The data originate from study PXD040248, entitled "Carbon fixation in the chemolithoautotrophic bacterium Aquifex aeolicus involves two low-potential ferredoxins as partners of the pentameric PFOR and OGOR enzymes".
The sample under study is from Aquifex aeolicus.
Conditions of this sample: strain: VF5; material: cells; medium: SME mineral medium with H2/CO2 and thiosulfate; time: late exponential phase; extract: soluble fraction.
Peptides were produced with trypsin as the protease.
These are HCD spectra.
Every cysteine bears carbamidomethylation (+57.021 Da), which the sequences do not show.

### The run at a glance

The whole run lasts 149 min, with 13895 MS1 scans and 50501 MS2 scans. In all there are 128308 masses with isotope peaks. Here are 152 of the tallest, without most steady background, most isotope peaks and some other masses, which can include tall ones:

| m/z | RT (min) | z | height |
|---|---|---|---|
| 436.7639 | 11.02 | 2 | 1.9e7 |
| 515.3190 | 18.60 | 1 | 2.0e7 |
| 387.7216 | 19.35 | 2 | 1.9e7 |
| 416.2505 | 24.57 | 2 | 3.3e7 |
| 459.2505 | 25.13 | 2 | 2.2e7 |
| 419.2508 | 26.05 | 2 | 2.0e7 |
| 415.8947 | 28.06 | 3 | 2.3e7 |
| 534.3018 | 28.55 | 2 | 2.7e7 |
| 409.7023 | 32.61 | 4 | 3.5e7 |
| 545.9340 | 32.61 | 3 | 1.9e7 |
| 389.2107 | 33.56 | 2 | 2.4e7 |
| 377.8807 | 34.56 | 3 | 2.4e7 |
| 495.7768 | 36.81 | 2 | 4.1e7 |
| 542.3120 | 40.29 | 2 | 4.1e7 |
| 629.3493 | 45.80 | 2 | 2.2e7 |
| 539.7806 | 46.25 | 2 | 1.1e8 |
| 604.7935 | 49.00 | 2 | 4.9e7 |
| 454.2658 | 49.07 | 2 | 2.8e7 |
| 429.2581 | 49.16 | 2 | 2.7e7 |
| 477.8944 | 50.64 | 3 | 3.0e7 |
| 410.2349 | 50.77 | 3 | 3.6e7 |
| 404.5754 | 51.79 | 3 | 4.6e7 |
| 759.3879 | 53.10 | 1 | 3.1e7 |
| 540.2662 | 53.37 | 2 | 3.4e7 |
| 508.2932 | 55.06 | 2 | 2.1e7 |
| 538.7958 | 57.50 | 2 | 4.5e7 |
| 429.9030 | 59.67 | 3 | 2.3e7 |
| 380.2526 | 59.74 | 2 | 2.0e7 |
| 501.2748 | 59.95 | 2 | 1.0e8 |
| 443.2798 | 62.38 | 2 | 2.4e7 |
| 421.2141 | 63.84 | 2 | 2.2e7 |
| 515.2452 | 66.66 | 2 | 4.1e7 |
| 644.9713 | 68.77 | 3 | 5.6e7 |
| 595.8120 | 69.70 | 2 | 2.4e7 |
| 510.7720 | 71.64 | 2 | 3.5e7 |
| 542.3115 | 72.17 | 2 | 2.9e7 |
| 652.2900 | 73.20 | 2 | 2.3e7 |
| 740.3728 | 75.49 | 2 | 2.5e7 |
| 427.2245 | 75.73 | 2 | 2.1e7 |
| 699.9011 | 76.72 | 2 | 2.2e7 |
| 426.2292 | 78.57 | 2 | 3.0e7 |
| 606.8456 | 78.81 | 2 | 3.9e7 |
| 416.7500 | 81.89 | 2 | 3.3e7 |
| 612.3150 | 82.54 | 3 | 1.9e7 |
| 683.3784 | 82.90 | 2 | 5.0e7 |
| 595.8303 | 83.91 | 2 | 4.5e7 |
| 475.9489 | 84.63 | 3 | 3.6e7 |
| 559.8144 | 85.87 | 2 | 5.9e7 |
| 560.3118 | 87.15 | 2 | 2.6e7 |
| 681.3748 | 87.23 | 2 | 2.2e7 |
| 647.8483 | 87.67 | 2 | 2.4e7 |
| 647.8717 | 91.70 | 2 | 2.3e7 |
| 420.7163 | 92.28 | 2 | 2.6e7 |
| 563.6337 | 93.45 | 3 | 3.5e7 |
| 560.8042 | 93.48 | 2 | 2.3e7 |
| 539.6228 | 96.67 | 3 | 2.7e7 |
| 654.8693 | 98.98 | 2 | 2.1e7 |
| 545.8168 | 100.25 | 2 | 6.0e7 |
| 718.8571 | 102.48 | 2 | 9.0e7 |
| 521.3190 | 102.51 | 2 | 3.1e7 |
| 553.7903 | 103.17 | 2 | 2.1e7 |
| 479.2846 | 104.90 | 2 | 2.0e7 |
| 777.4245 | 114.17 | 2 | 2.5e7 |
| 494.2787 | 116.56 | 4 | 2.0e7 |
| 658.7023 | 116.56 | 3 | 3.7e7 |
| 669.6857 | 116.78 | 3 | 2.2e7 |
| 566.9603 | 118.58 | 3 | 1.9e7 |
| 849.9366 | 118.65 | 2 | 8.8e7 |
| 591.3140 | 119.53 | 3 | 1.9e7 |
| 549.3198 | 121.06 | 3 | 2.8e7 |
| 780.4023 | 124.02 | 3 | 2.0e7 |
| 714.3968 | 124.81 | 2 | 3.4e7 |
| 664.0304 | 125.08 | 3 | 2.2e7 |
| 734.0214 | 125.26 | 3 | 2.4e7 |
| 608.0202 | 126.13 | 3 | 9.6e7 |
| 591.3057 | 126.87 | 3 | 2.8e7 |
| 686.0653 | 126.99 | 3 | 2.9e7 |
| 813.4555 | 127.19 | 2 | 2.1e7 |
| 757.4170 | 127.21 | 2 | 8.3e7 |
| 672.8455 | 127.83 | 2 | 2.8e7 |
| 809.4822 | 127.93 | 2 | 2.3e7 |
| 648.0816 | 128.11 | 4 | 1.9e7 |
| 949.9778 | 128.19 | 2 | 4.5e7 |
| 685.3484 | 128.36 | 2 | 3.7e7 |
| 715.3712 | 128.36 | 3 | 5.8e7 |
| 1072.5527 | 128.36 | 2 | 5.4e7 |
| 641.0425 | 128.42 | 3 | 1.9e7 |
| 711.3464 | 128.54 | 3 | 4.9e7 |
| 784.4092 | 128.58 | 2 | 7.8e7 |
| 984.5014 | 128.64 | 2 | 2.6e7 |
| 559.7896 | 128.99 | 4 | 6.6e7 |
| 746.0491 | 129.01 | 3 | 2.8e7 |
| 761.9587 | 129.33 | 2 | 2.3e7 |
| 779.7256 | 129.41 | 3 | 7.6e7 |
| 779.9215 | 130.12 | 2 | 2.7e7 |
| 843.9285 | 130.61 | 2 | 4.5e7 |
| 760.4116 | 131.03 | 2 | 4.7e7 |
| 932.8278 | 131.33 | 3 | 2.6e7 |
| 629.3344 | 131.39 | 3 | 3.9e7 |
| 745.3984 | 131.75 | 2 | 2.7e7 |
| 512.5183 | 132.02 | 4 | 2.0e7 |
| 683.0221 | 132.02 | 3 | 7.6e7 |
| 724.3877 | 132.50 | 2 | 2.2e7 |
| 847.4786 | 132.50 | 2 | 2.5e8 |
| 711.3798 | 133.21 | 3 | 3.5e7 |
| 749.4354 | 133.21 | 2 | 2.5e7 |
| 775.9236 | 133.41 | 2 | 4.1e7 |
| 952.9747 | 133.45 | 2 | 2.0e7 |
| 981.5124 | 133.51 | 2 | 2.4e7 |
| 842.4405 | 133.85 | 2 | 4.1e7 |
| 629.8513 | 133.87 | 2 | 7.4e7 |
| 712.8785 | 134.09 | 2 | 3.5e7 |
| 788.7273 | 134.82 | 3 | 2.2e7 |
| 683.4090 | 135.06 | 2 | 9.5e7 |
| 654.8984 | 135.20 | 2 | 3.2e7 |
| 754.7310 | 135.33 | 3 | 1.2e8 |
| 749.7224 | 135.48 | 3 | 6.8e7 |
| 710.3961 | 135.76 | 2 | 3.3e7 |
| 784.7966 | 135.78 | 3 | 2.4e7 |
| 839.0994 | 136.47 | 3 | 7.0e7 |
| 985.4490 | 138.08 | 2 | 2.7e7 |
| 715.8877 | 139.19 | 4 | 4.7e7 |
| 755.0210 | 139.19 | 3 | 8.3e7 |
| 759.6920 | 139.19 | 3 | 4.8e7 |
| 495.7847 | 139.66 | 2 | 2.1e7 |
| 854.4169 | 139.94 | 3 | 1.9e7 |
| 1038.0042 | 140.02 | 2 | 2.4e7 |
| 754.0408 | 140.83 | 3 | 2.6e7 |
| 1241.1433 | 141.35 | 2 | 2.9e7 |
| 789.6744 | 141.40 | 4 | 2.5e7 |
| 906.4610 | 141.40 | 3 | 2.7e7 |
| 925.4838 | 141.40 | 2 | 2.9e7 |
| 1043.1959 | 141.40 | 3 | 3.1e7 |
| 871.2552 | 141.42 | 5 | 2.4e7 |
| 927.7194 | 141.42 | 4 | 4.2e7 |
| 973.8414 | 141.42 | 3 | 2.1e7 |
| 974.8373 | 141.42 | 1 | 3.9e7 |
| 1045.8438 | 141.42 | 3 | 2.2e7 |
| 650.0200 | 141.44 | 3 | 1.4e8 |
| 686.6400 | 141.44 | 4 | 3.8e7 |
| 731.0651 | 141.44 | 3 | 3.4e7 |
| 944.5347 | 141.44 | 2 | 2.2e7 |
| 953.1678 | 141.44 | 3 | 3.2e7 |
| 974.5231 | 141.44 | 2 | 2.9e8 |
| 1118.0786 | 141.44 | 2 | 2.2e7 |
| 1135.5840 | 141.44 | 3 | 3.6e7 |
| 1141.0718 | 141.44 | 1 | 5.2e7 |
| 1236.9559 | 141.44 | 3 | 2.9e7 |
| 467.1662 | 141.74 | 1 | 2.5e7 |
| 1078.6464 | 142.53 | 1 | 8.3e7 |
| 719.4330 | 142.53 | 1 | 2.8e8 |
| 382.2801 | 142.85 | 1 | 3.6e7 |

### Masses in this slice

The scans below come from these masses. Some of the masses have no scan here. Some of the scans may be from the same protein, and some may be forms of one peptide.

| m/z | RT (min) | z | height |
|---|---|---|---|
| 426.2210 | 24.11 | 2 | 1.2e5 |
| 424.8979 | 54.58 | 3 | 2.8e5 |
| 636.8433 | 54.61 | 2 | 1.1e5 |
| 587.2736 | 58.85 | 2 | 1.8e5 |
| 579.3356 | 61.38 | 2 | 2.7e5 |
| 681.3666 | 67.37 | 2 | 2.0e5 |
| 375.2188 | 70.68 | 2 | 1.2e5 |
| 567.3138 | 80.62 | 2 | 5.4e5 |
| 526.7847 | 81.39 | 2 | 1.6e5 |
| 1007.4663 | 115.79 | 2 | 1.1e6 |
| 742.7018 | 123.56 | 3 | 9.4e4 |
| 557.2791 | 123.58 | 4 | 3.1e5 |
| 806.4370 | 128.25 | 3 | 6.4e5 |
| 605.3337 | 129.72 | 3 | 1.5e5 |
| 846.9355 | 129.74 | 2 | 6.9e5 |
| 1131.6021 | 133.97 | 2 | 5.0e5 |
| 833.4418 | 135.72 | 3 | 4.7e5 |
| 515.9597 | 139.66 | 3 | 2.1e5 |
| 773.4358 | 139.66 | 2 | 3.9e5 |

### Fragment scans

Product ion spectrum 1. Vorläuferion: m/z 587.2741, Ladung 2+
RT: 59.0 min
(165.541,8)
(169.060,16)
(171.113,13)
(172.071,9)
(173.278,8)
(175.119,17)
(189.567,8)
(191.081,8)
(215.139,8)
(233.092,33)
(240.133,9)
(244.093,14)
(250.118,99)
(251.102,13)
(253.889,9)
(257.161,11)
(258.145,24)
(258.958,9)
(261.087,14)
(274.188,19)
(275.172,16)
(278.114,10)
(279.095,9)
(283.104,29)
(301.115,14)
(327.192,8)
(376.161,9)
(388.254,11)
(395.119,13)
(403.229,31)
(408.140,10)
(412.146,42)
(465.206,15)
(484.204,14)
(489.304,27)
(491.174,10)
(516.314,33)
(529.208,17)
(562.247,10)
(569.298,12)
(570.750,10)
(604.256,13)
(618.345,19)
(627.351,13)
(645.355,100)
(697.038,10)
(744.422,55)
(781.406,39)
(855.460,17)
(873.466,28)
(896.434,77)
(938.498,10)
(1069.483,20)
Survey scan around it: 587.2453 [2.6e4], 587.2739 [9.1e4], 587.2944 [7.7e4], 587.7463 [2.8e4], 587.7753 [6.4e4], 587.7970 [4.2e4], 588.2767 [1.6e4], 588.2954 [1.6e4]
Best match: NYDYETLQK
Chance of being right: 99%
Protein: 1-deoxy-D-xylulose-5-phosphate synthase (dxs, O67036)
Interpreted peaks: a2 at 250.118 | y2-H2O at 257.161 | y2-NH3 at 258.145 | b2-NH3 at 261.087 | y2 at 275.172 | b2 at 278.114 | y3 at 388.254 | DYE internal at 408.140 | y4 at 489.304 | y5 at 618.345 | y6 at 781.406 | y7 at 896.434
Probable co-eluting peptide: EGNEVEIEVR (2+, m/z 587.29): y1 at 175.119 | y2 at 274.188 | b3 at 301.115 | y3 at 403.229 | y4 at 516.314 | y5 at 645.355 | y6 at 744.422 | y7 at 873.466

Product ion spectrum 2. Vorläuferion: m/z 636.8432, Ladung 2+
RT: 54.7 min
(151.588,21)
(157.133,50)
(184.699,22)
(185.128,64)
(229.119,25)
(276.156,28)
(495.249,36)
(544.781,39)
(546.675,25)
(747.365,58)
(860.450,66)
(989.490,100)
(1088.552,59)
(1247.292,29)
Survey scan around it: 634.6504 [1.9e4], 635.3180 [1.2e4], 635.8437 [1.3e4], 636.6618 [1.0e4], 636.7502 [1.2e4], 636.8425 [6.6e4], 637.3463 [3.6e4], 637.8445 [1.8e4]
Best match: ALVELAERDEK
Chance of being right: 99%
Protein: 1-deoxy-D-xylulose-5-phosphate synthase (dxs, O67036)
Interpreted peaks: a2 at 157.133 | b2 at 185.128 | VE internal at 229.119 | y2 at 276.156 | y8²⁺ at 495.249 | y9²⁺ at 544.781 | y6 at 747.365 | y7 at 860.450 | y8 at 989.490 | y9 at 1088.552

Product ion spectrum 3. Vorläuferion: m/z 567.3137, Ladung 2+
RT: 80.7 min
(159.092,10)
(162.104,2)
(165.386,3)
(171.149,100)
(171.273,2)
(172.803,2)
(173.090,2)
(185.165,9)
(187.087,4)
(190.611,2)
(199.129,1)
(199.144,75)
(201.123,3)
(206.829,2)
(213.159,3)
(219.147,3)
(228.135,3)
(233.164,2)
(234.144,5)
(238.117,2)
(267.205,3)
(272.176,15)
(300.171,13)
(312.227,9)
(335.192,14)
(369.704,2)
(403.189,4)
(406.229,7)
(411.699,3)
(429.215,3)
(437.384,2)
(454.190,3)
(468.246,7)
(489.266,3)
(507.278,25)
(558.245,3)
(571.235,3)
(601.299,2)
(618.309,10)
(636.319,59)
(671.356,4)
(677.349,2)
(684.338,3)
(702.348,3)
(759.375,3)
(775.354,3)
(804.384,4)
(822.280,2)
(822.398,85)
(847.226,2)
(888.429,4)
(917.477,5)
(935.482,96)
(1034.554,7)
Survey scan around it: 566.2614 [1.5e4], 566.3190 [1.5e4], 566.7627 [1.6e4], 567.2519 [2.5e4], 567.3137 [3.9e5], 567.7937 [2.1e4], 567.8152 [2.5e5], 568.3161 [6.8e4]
Best match: VVLWETATSK
Chance of being right: 99%
Protein: 6-carboxy-5,6,7,8-tetrahydropterin synthase (queD, O66626)
Interpreted peaks: imm W at 159.092 | a2 at 171.149 | TA internal at 173.090 | VL-CO internal at 185.165 | b2 at 199.144 | VL internal at 213.159 | y2 at 234.144 | LW-CO internal at 272.176 | LW internal at 300.171 | b3 at 312.227 | y3 at 335.192 | y7-NH3²⁺ at 403.189 | y4 at 406.229 | y7²⁺ at 411.699 | LWE internal at 429.215 | y8²⁺ at 468.246 | y5-H2O at 489.266 | y5 at 507.278 | y6-H2O at 618.309 | y6 at 636.319 | y7-H2O at 804.384 | y7 at 822.398 | y8-H2O at 917.477 | y8 at 935.482 | y9 at 1034.554

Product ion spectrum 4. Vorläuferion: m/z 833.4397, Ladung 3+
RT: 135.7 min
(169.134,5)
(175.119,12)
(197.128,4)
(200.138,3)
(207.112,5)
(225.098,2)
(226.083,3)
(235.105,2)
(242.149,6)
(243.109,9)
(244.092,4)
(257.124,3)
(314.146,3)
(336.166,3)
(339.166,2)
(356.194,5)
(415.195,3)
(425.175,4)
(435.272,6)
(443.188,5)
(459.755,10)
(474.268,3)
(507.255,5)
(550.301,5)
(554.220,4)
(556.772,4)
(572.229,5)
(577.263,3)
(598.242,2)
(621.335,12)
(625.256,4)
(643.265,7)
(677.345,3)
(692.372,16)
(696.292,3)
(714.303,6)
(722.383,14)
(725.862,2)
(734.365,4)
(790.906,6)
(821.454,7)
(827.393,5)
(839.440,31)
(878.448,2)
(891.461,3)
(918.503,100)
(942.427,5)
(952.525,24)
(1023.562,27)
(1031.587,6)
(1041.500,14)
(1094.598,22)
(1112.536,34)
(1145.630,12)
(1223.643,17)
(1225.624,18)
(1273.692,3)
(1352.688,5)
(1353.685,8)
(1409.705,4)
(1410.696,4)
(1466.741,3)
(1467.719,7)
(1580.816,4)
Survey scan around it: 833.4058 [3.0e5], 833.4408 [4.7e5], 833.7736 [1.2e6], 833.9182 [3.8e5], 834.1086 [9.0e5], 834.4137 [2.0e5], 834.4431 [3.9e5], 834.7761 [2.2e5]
Best match: AYDQVIHDVALQNLPVTFAIDR
Chance of being right: 99%
Protein: 1-deoxy-D-xylulose-5-phosphate synthase (dxs, O67036)
Interpreted peaks: PV-CO internal at 169.134 | y1 at 175.119 | PV internal at 197.128 | a2 at 207.112 | b2 at 235.105 | LQ internal at 242.149 | QN internal at 243.109 | DQ internal at 244.092 | LQN internal at 356.194 | y8²⁺ at 459.755 | y4 at 474.268 | b10²⁺ at 556.772 | b5 at 577.263 | y5 at 621.335 | b12²⁺ at 677.345 | y6 at 722.383 | b13²⁺ at 734.365 | b14²⁺ at 790.906 | y7 at 821.454 | b15²⁺ at 839.440 | y8 at 918.503 | b8 at 942.427 | y17-H2O²⁺ at 952.525 | y9 at 1031.587 | b9 at 1041.500 | b10 at 1112.536 | y10 at 1145.630 | b11 at 1225.624 | y11 at 1273.692 | b12 at 1353.685 | b13 at 1467.719 | b14 at 1580.816
Probable co-eluting peptide: AGAGGEEAALFAADLFR (2+, m/z 833.41): b4 at 257.124 | b5 at 314.146 | y3 at 435.272 | b6 at 443.188 | y4 at 550.301 | b7 at 572.229 | b8 at 643.265 | y6 at 692.372 | b9 at 714.303 | b10 at 827.393 | y9 at 1023.562 | y10 at 1094.598 | y11 at 1223.643 | y12 at 1352.688 | y13 at 1409.705

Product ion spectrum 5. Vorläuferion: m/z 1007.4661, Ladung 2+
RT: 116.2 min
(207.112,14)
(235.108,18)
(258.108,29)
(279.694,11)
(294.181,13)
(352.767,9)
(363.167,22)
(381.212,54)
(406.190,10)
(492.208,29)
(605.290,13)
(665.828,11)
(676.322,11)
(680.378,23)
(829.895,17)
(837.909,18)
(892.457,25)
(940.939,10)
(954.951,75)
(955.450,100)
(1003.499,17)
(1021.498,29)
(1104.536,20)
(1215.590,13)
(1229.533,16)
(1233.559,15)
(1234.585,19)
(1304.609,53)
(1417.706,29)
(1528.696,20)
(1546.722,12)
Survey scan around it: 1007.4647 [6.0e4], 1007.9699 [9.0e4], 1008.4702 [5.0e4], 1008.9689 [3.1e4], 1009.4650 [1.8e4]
Best match: unidentified

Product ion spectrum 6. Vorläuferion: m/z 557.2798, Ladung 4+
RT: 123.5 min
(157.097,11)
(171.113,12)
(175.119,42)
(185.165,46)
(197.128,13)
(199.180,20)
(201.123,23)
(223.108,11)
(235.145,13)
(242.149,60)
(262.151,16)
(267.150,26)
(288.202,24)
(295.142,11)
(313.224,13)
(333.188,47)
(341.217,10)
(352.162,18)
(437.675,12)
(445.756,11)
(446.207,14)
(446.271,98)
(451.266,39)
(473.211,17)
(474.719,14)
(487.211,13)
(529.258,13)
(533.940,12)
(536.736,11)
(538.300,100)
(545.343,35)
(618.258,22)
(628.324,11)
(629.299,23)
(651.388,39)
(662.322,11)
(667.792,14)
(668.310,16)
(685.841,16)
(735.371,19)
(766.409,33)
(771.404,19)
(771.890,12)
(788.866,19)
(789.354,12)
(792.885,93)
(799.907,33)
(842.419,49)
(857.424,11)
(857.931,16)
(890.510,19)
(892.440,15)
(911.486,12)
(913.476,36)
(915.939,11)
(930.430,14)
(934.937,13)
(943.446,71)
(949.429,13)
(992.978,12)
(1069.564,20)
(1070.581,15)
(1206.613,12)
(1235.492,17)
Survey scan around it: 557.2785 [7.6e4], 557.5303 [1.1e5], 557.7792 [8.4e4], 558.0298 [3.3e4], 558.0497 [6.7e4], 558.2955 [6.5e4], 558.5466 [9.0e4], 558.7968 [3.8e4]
Best match: AGLVGDDGPTHHGVFDLSYLR
Chance of being right: 99%
Protein: 1-deoxy-D-xylulose-5-phosphate synthase (dxs, O67036)
Interpreted peaks: y1 at 175.119 | b3 at 242.149 | y2 at 288.202 | a4 at 313.224 | b4 at 341.217 | y3 at 451.266 | y4 at 538.300 | y17³⁺ at 629.299 | y5 at 651.388 | y18³⁺ at 662.322 | y6 at 766.409 | y13²⁺ at 771.404 | y14²⁺ at 799.907 | y15²⁺ at 857.424 | y15²⁺ M+1 at 857.931 | y7 at 913.476 | y17-NH3²⁺ at 934.937 | y17²⁺ at 943.446 | y18²⁺ at 992.978 | y9 at 1069.564

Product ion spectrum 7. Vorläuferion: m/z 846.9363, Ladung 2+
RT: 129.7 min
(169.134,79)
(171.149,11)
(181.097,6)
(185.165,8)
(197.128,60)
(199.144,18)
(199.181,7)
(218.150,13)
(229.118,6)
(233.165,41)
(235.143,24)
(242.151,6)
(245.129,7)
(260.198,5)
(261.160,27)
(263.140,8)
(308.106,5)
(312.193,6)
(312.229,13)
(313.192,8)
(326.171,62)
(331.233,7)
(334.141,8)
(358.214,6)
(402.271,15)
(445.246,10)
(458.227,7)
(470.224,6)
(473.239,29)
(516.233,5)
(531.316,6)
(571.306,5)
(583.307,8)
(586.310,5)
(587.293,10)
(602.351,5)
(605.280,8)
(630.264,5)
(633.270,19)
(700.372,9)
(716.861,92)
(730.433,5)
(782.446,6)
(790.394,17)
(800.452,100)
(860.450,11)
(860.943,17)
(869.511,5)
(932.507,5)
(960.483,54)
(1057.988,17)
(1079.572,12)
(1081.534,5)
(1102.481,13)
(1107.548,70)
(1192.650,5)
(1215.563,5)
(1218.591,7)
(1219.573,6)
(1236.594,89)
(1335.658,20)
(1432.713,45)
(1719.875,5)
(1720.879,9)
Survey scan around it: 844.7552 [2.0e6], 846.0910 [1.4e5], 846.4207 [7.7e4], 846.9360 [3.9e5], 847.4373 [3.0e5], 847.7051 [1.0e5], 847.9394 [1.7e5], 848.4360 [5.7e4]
Best match: IFPVEFCPTAEALAK
Chance of being right: 99%
Protein: 6-carboxy-5,6,7,8-tetrahydropterin synthase (queD, O66626)
Interpreted peaks: PV-CO internal at 169.134 | PV internal at 197.128 | y2 at 218.150 | VE internal at 229.118 | a2 at 233.165 | FP internal at 245.129 | b2 at 261.160 | FC internal at 308.106 | PVE internal at 326.171 | y3 at 331.233 | b3 at 358.214 | y4 at 402.271 | PTAEA internal at 470.224 | FPVE internal at 473.239 | y5 at 531.316 | PTAEAL internal at 583.307 | y6 at 602.351 | PVEFC internal at 633.270 | y13²⁺ at 716.861 | y8-H2O at 782.446 | y14²⁺ at 790.394 | y8 at 800.452 | y9 at 960.483 | y10 at 1107.548 | y11-H2O at 1218.591 | y11-NH3 at 1219.573 | y11 at 1236.594 | y12 at 1335.658 | y13 at 1432.713

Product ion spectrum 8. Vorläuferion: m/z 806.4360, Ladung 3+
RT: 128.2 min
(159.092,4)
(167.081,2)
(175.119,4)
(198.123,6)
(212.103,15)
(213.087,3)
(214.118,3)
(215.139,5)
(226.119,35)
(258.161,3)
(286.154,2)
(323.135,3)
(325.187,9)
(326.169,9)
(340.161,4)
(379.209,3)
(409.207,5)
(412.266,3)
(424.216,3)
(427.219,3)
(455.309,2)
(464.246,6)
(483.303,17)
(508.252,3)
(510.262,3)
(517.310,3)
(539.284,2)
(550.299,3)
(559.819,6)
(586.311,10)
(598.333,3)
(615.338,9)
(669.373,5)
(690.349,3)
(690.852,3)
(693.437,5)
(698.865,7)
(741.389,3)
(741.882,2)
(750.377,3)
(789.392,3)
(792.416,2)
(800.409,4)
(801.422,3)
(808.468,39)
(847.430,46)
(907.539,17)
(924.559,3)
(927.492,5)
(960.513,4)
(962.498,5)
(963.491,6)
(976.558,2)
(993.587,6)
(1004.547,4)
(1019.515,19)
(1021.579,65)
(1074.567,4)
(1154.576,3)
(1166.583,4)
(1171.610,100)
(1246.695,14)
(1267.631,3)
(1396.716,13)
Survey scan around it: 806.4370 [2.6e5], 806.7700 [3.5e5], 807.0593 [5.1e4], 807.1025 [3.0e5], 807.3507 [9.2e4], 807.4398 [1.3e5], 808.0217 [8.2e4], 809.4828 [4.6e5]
Best match: RGVVAPLDVNPQPNIPLEEFGR
Chance of being right: 99%
Protein: tRNA N6-adenosine threonylcarbamoyltransferase (tsaD, O66986)
Interpreted peaks: y1 at 175.119 | b4-NH3²⁺ at 198.123 | NP internal at 212.103 | VN internal at 214.118 | PQ internal at 226.119 | PNI internal at 325.187 | PLD internal at 326.169 | NPQ internal at 340.161 | y3 at 379.209 | b4 at 412.266 | y7²⁺ at 424.216 | a5 at 455.309 | b5 at 483.303 | y4 at 508.252 | PLDVN internal at 539.284 | PQPNI internal at 550.299 | b11²⁺ at 559.819 | y10²⁺ at 586.311 | b12-NH3²⁺ at 615.338 | y12-NH3²⁺ at 690.349 | y12-NH3²⁺ M+1 at 690.852 | b7 at 693.437 | y12²⁺ at 698.865 | y6 at 750.377 | b8 at 808.468 | y7 at 847.430 | b9 at 907.539 | y8 at 960.513 | a10 at 993.587 | b10-NH3 at 1004.547 | b10 at 1021.579 | y9 at 1074.567 | y10-NH3 at 1154.576 | y10 at 1171.610 | b12 at 1246.695 | y12 at 1396.716

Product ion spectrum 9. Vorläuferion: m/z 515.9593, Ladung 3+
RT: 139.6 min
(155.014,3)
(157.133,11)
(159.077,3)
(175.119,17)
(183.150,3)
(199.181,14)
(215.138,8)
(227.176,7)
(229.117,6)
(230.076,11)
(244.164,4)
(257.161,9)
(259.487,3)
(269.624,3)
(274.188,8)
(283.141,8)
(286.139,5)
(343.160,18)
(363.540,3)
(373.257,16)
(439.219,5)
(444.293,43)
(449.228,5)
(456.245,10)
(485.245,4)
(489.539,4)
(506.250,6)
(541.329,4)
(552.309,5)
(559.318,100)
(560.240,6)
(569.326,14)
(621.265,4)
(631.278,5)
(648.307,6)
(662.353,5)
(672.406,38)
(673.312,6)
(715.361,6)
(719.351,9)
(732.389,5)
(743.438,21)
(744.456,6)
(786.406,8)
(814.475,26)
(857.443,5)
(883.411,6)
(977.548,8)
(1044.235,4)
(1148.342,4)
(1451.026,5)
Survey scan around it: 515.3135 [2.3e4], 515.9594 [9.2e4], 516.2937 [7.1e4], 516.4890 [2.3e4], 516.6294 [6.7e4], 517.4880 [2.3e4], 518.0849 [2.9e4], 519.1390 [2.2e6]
Best match: LIDNLYAAIDAVVR
Chance of being right: 99%
Protein: Large ribosomal subunit protein uL1 (rplA, O67759)
Interpreted peaks: y1 at 175.119 | a2 at 199.181 | b2 at 227.176 | ID internal at 229.117 | DN internal at 230.076 | y2-NH3 at 257.161 | y2 at 274.188 | DAV internal at 286.139 | IDN internal at 343.160 | y3 at 373.257 | b4-NH3 at 439.219 | y4 at 444.293 | b4 at 456.245 | b5-NH3 at 552.309 | y5 at 559.318 | b5 at 569.326 | y6 at 672.406 | b6-NH3 at 715.361 | b6 at 732.389 | y7 at 743.438 | b7-NH3 at 786.406 | y8 at 814.475 | b8-NH3 at 857.443 | y9 at 977.548

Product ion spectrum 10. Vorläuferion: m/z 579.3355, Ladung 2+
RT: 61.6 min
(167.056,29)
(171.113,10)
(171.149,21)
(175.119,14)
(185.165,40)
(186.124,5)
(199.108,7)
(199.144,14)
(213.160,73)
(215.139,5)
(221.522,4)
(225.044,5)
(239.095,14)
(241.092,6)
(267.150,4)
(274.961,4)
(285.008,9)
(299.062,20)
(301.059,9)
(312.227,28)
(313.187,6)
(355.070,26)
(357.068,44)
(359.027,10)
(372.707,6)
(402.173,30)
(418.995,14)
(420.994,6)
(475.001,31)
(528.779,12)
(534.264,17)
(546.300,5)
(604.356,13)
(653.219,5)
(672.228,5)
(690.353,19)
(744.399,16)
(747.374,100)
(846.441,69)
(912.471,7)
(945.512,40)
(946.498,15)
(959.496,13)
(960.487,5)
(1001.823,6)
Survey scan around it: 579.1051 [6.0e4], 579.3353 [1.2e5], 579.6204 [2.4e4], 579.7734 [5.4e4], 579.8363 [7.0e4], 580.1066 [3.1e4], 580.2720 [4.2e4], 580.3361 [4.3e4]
Best match: LVVVGGVSANSR
Chance of being right: 99%
Protein: tRNA N6-adenosine threonylcarbamoyltransferase (tsaD, O66986)
Interpreted peaks: VV-CO internal at 171.149 | y1 at 175.119 | a2 at 185.165 | VV internal at 199.144 | b2 at 213.160 | b3 at 312.227 | VVGG internal at 313.187 | y5 at 534.264 | y7 at 690.353 | y8 at 747.374 | y9 at 846.441 | y10 at 945.512

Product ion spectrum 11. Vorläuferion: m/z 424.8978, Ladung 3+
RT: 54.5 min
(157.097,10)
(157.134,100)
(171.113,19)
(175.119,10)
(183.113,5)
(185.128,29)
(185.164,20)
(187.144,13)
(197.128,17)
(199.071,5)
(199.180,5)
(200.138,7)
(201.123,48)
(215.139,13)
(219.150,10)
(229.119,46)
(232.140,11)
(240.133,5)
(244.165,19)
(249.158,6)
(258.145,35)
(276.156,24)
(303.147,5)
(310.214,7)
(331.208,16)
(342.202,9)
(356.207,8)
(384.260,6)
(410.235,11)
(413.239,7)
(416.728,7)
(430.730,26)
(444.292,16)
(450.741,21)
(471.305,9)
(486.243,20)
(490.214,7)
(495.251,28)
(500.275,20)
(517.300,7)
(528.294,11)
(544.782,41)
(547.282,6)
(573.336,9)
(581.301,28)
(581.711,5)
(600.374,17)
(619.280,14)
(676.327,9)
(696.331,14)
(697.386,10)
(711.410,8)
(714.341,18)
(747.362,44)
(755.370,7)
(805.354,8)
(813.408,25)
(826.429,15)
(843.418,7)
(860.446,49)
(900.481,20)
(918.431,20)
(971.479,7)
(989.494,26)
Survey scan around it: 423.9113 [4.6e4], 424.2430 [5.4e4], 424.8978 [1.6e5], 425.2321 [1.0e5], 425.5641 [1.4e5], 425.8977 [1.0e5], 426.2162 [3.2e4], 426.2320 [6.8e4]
The same neutral mass as scan 2, at another charge and at about the same time. The peaks in common include that scan's b2, y2, y6, y7, y8, y8²⁺ and y9²⁺.
Best match: ALVELAERDEK
Chance of being right: 99%
Protein: 1-deoxy-D-xylulose-5-phosphate synthase (dxs, O67036)
Interpreted peaks: a2 at 157.134 | b2 at 185.128 | VE-CO internal at 201.123 | VE internal at 229.119 | y2-H2O at 258.145 | y2 at 276.156 | LVE internal at 342.202 | b4 at 413.239 | y7²⁺ at 430.730 | y8-H2O²⁺ at 486.243 | y8²⁺ at 495.251 | y9²⁺ at 544.782 | y4 at 547.282 | y5 at 676.327 | y6 at 747.362 | y7-NH3 at 843.418 | y7 at 860.446 | y8-H2O at 971.479 | y8 at 989.494

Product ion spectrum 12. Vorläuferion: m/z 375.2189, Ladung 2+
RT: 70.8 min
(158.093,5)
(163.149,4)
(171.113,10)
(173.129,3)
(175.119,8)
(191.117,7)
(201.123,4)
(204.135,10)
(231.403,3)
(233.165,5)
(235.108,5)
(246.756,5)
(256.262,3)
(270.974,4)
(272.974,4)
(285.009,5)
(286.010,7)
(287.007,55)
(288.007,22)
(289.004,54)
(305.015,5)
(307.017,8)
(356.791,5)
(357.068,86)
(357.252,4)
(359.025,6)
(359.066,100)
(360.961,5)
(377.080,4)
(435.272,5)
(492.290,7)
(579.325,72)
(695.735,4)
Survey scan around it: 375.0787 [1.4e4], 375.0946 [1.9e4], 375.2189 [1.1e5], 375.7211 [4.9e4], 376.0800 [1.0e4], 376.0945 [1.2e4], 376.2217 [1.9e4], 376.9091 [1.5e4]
Best match: GISGFLR
Chance of being right: 95%
Protein: 1-deoxy-D-xylulose-5-phosphate synthase (dxs, O67036) (or a close relative)
Interpreted peaks: y1-NH3 at 158.093 | b2 at 171.113 | y1 at 175.119 | y3 at 435.272 | y4 at 492.290 | y5 at 579.325

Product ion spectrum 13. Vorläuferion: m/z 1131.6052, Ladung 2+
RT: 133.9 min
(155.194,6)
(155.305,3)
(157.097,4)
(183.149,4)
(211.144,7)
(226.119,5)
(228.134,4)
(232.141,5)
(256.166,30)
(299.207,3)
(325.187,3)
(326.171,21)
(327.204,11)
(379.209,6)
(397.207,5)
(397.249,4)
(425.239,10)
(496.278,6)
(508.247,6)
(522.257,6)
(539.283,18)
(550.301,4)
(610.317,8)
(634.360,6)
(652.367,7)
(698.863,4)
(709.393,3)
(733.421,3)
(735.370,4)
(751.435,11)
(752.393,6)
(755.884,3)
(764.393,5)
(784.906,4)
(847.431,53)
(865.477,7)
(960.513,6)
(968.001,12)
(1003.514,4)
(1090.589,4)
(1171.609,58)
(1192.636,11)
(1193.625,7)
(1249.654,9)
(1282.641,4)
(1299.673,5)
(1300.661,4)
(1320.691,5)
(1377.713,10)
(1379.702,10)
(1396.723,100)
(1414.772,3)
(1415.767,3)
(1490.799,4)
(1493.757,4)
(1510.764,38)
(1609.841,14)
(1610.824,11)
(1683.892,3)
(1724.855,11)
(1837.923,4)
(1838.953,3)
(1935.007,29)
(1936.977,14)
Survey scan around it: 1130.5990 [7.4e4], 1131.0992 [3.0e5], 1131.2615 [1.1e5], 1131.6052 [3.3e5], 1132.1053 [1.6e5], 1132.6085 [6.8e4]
Best match: GVVAPLDVNPQPNIPLEEFGR with an M+1 precursor
Chance of being right: 99%
Protein: tRNA N6-adenosine threonylcarbamoyltransferase (tsaD, O66986)
Interpreted peaks: b2 at 157.097 | PL-CO internal at 183.149 | PL internal at 211.144 | PQ internal at 226.119 | NI internal at 228.134 | y2 at 232.141 | b3 at 256.166 | a4 at 299.207 | PNI internal at 325.187 | PLD internal at 326.171 | b4 at 327.204 | y3 at 379.209 | APLD internal at 397.207 | PLDV internal at 425.239 | y4 at 508.247 | PLDVN internal at 539.283 | PQPNI internal at 550.301 | b7-H2O at 634.360 | b7 at 652.367 | y12²⁺ at 698.863 | b8-H2O at 733.421 | b8 at 751.435 | y13²⁺ at 755.884 | y7 at 847.431 | b9 at 865.477 | y8 at 960.513 | y17²⁺ at 968.001 | y18²⁺ at 1003.514 | b11 at 1090.589 | y10 at 1171.609 | y11-NH3 at 1282.641 | y11 at 1299.673 | y12-NH3 at 1379.702 | y12 at 1396.723 | b14 at 1414.772 | b14 M+1 at 1415.767 | y13 at 1510.764 | y14 at 1609.841 | y15 at 1724.855 | y17 at 1935.007

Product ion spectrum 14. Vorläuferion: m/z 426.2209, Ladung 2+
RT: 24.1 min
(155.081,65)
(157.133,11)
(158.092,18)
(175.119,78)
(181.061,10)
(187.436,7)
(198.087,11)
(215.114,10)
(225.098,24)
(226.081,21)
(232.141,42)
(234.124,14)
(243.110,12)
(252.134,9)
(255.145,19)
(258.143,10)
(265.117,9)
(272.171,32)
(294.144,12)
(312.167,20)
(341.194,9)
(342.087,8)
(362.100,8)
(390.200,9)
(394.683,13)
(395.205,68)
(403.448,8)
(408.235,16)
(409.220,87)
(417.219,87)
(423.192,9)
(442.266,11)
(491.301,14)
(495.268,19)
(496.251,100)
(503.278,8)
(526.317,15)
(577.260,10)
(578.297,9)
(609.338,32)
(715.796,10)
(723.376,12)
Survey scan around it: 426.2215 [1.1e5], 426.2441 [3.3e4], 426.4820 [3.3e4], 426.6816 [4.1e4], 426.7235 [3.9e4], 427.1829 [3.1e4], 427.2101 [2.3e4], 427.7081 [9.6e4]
Best match: QNLTYGR
Chance of being right: 99%
Protein: 6-carboxy-5,6,7,8-tetrahydropterin synthase (queD, O66626)
Interpreted peaks: y1-NH3 at 158.092 | y1 at 175.119 | a2 at 215.114 | b2-H2O at 225.098 | b2-NH3 at 226.081 | y2 at 232.141 | b2 at 243.110 | TY internal at 265.117 | y3 at 395.205 | precursor-H2O²⁺ at 417.219 | y4 at 496.251 | y5 at 609.338 | y6 at 723.376

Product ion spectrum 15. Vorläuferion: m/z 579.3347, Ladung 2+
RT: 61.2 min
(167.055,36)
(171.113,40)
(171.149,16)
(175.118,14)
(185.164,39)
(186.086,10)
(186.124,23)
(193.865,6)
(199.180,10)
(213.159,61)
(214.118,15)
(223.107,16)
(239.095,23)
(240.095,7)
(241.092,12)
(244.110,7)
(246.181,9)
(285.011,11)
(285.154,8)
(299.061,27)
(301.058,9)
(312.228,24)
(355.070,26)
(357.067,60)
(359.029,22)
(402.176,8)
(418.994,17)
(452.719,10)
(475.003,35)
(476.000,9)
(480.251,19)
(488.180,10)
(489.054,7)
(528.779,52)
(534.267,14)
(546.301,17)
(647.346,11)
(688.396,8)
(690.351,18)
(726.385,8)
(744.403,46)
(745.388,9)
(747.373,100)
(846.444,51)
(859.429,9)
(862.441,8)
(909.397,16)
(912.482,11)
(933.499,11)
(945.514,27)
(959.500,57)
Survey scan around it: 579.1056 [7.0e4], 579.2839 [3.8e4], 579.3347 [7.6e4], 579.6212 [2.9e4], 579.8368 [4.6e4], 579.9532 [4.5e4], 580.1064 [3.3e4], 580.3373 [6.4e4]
The same precursor as scan 10 and at about the same time. Recurring here: that scan's b2, b3, y1, y5, y7, y8, y9 and y10.
Best match: LVVVGGVSANSR
Chance of being right: 99%
Protein: tRNA N6-adenosine threonylcarbamoyltransferase (tsaD, O66986)
Interpreted peaks: y1 at 175.118 | a2 at 185.164 | b2 at 213.159 | VGG internal at 214.118 | b3 at 312.228 | y5 at 534.267 | y7 at 690.351 | y8 at 747.373 | y9 at 846.444 | y10 at 945.514

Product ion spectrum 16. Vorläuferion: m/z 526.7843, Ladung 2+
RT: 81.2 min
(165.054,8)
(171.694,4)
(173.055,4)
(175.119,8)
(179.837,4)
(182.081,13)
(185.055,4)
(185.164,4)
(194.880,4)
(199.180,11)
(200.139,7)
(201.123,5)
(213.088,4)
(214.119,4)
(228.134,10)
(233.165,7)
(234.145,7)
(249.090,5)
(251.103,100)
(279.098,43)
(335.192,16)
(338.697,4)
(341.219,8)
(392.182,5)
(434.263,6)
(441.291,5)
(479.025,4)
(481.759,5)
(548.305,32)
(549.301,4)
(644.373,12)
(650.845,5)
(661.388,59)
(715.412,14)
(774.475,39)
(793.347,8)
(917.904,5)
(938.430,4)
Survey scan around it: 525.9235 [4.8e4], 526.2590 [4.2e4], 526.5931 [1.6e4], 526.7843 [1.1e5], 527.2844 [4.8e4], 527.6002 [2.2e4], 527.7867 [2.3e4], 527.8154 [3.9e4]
Best match: DYIINVTSK
Chance of being right: 99%
Protein: 1-deoxy-D-xylulose-5-phosphate synthase (dxs, O67036)
Interpreted peaks: IN-CO internal at 200.139 | VT internal at 201.123 | NV internal at 214.119 | IN internal at 228.134 | y2 at 234.145 | a2 at 251.103 | b2 at 279.098 | y3 at 335.192 | IIN internal at 341.219 | b3 at 392.182 | y4 at 434.263 | y5 at 548.305 | y6 at 661.388 | y7 at 774.475

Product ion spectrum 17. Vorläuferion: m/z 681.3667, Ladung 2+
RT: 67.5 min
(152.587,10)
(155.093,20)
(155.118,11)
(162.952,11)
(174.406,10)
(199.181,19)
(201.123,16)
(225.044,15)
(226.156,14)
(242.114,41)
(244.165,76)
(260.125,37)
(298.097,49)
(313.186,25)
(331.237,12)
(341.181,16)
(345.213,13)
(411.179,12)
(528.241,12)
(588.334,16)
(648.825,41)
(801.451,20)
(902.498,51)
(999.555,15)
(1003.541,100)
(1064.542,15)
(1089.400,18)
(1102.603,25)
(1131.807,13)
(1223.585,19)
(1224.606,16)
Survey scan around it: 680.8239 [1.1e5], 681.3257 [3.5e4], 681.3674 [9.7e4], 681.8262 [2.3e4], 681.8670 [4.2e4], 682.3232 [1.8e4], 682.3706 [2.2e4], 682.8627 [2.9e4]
Best match: TGTVTTNVEQAIK
Chance of being right: 99%
Protein: Large ribosomal subunit protein uL1 (rplA, O67759)
Interpreted peaks: TV internal at 201.123 | b3-H2O at 242.114 | b3 at 260.125 | QAI internal at 313.186 | y3 at 331.237 | b4-H2O at 341.181 | y5 at 588.334 | y7 at 801.451 | y8 at 902.498 | y9 at 1003.541 | y10 at 1102.603

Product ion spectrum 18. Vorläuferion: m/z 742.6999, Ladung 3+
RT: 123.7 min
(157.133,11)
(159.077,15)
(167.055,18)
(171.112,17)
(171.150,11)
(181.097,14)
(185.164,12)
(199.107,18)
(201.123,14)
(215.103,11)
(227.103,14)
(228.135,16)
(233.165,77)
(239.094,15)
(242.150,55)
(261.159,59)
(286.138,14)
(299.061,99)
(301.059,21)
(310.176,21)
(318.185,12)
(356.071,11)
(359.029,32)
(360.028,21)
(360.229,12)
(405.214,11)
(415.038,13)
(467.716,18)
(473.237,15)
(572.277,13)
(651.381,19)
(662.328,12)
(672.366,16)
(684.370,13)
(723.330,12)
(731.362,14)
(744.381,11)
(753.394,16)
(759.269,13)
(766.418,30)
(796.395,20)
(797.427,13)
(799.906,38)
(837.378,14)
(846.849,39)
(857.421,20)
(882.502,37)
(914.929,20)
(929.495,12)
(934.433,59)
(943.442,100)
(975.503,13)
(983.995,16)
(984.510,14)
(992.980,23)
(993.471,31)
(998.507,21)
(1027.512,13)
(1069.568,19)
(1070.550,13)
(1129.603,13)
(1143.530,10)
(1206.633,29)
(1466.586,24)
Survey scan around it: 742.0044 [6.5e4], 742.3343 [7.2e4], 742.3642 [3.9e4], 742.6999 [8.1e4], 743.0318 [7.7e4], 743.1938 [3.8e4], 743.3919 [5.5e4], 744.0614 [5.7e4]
The same neutral mass as scan 6, at another charge and at about the same time. The peaks in common include scan 6's b3, y5, y9, y14²⁺, y15²⁺, y17²⁺ and y18²⁺.
Best match: AGLVGDDGPTHHGVFDLSYLR
Chance of being right: 90%
Protein: 1-deoxy-D-xylulose-5-phosphate synthase (dxs, O67036)
Interpreted peaks: b3 at 242.150 | y5 at 651.381 | y14²⁺ at 799.906 | y15²⁺ at 857.421 | y16²⁺ at 914.929 | y17-H2O²⁺ at 934.433 | y17²⁺ at 943.442 | y18²⁺ at 992.980 | y9 at 1069.568 | y10 at 1206.633

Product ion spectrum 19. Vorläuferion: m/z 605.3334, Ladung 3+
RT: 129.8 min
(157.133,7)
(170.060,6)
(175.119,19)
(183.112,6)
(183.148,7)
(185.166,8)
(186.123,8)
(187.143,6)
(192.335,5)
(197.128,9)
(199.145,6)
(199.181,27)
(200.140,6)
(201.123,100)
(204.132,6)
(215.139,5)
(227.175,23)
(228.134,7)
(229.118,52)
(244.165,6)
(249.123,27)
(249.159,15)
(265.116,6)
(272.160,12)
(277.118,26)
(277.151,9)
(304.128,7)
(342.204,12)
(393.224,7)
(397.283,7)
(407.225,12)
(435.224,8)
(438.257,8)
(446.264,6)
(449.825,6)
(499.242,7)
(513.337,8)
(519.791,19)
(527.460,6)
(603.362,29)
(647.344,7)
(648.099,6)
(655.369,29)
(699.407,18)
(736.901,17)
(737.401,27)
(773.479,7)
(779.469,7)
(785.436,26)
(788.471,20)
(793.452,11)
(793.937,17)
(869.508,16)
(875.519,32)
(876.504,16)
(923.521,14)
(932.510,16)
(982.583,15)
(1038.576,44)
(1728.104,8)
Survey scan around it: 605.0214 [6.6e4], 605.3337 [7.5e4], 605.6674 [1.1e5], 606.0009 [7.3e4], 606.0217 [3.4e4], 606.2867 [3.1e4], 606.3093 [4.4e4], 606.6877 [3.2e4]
Best match: DLLYTGIYSGKPFALR
Chance of being right: 99%
Protein: 1-deoxy-D-xylulose-5-phosphate synthase (dxs, O67036)
Interpreted peaks: y1 at 175.119 | GK internal at 186.123 | LL-CO internal at 199.181 | a2 at 201.123 | LL internal at 227.175 | b2 at 229.118 | TGI internal at 272.160 | b3 at 342.204 | LYTG internal at 435.224 | y8²⁺ at 438.257 | y9²⁺ at 519.791 | y5 at 603.362 | y12²⁺ at 655.369 | y13²⁺ at 736.901 | y13²⁺ M+1 at 737.401 | y7 at 788.471 | y14²⁺ at 793.452 | y8 at 875.519 | y9 at 1038.576

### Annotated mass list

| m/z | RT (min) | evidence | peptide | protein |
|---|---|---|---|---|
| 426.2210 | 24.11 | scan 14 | QNLTYGR | queD |
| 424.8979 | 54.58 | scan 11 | ALVELAERDEK | dxs |
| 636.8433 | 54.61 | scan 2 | ALVELAERDEK | dxs |
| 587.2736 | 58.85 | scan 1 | NYDYETLQK | dxs |
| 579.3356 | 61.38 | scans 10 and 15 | LVVVGGVSANSR | tsaD |
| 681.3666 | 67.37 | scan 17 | TGTVTTNVEQAIK | rplA |
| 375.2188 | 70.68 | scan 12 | GISGFLR | dxs (or a close relative) |
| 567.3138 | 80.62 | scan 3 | VVLWETATSK | queD |
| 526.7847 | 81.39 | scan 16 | DYIINVTSK | dxs |
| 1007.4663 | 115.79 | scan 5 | not assigned | - |
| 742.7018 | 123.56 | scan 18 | AGLVGDDGPTHHGVFDLSYLR | dxs |
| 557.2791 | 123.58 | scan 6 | AGLVGDDGPTHHGVFDLSYLR | dxs |
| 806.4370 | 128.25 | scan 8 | RGVVAPLDVNPQPNIPLEEFGR | tsaD |
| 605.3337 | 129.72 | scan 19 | DLLYTGIYSGKPFALR | dxs |
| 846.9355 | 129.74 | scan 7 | IFPVEFCPTAEALAK | queD |
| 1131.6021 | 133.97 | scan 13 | GVVAPLDVNPQPNIPLEEFGR with an M+1 precursor | tsaD |
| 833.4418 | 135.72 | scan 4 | AYDQVIHDVALQNLPVTFAIDR | dxs |
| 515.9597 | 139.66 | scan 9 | LIDNLYAAIDAVVR | rplA |
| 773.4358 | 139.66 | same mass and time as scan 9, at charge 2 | LIDNLYAAIDAVVR | rplA |

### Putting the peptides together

- Scans 1, 2, 4, 6, 11, 12, 16, 18 and 19: 7 peptides of 1-deoxy-D-xylulose-5-phosphate synthase (dxs, O67036). These scans cover residues 19-27, 34-42, 100-106, 327-337, 398-440 and 458-473 of its 628 residues. 1 of the peptides could also come from a close relative.
- Scans 3, 7 and 14: 3 peptides of 6-carboxy-5,6,7,8-tetrahydropterin synthase (queD, O66626). These scans cover residues 20-26, 109-123 and 147-156 of its 162 residues.
- Scans 8, 10, 13 and 15: 3 peptides of tRNA N6-adenosine threonylcarbamoyltransferase (tsaD, O66986). These scans cover residues 259-270 and 311-332 of its 335 residues.
- Scans 9 and 17: 2 peptides of Large ribosomal subunit protein uL1 (rplA, O67759). These scans cover residues 146-158 and 189-202 of its 242 residues.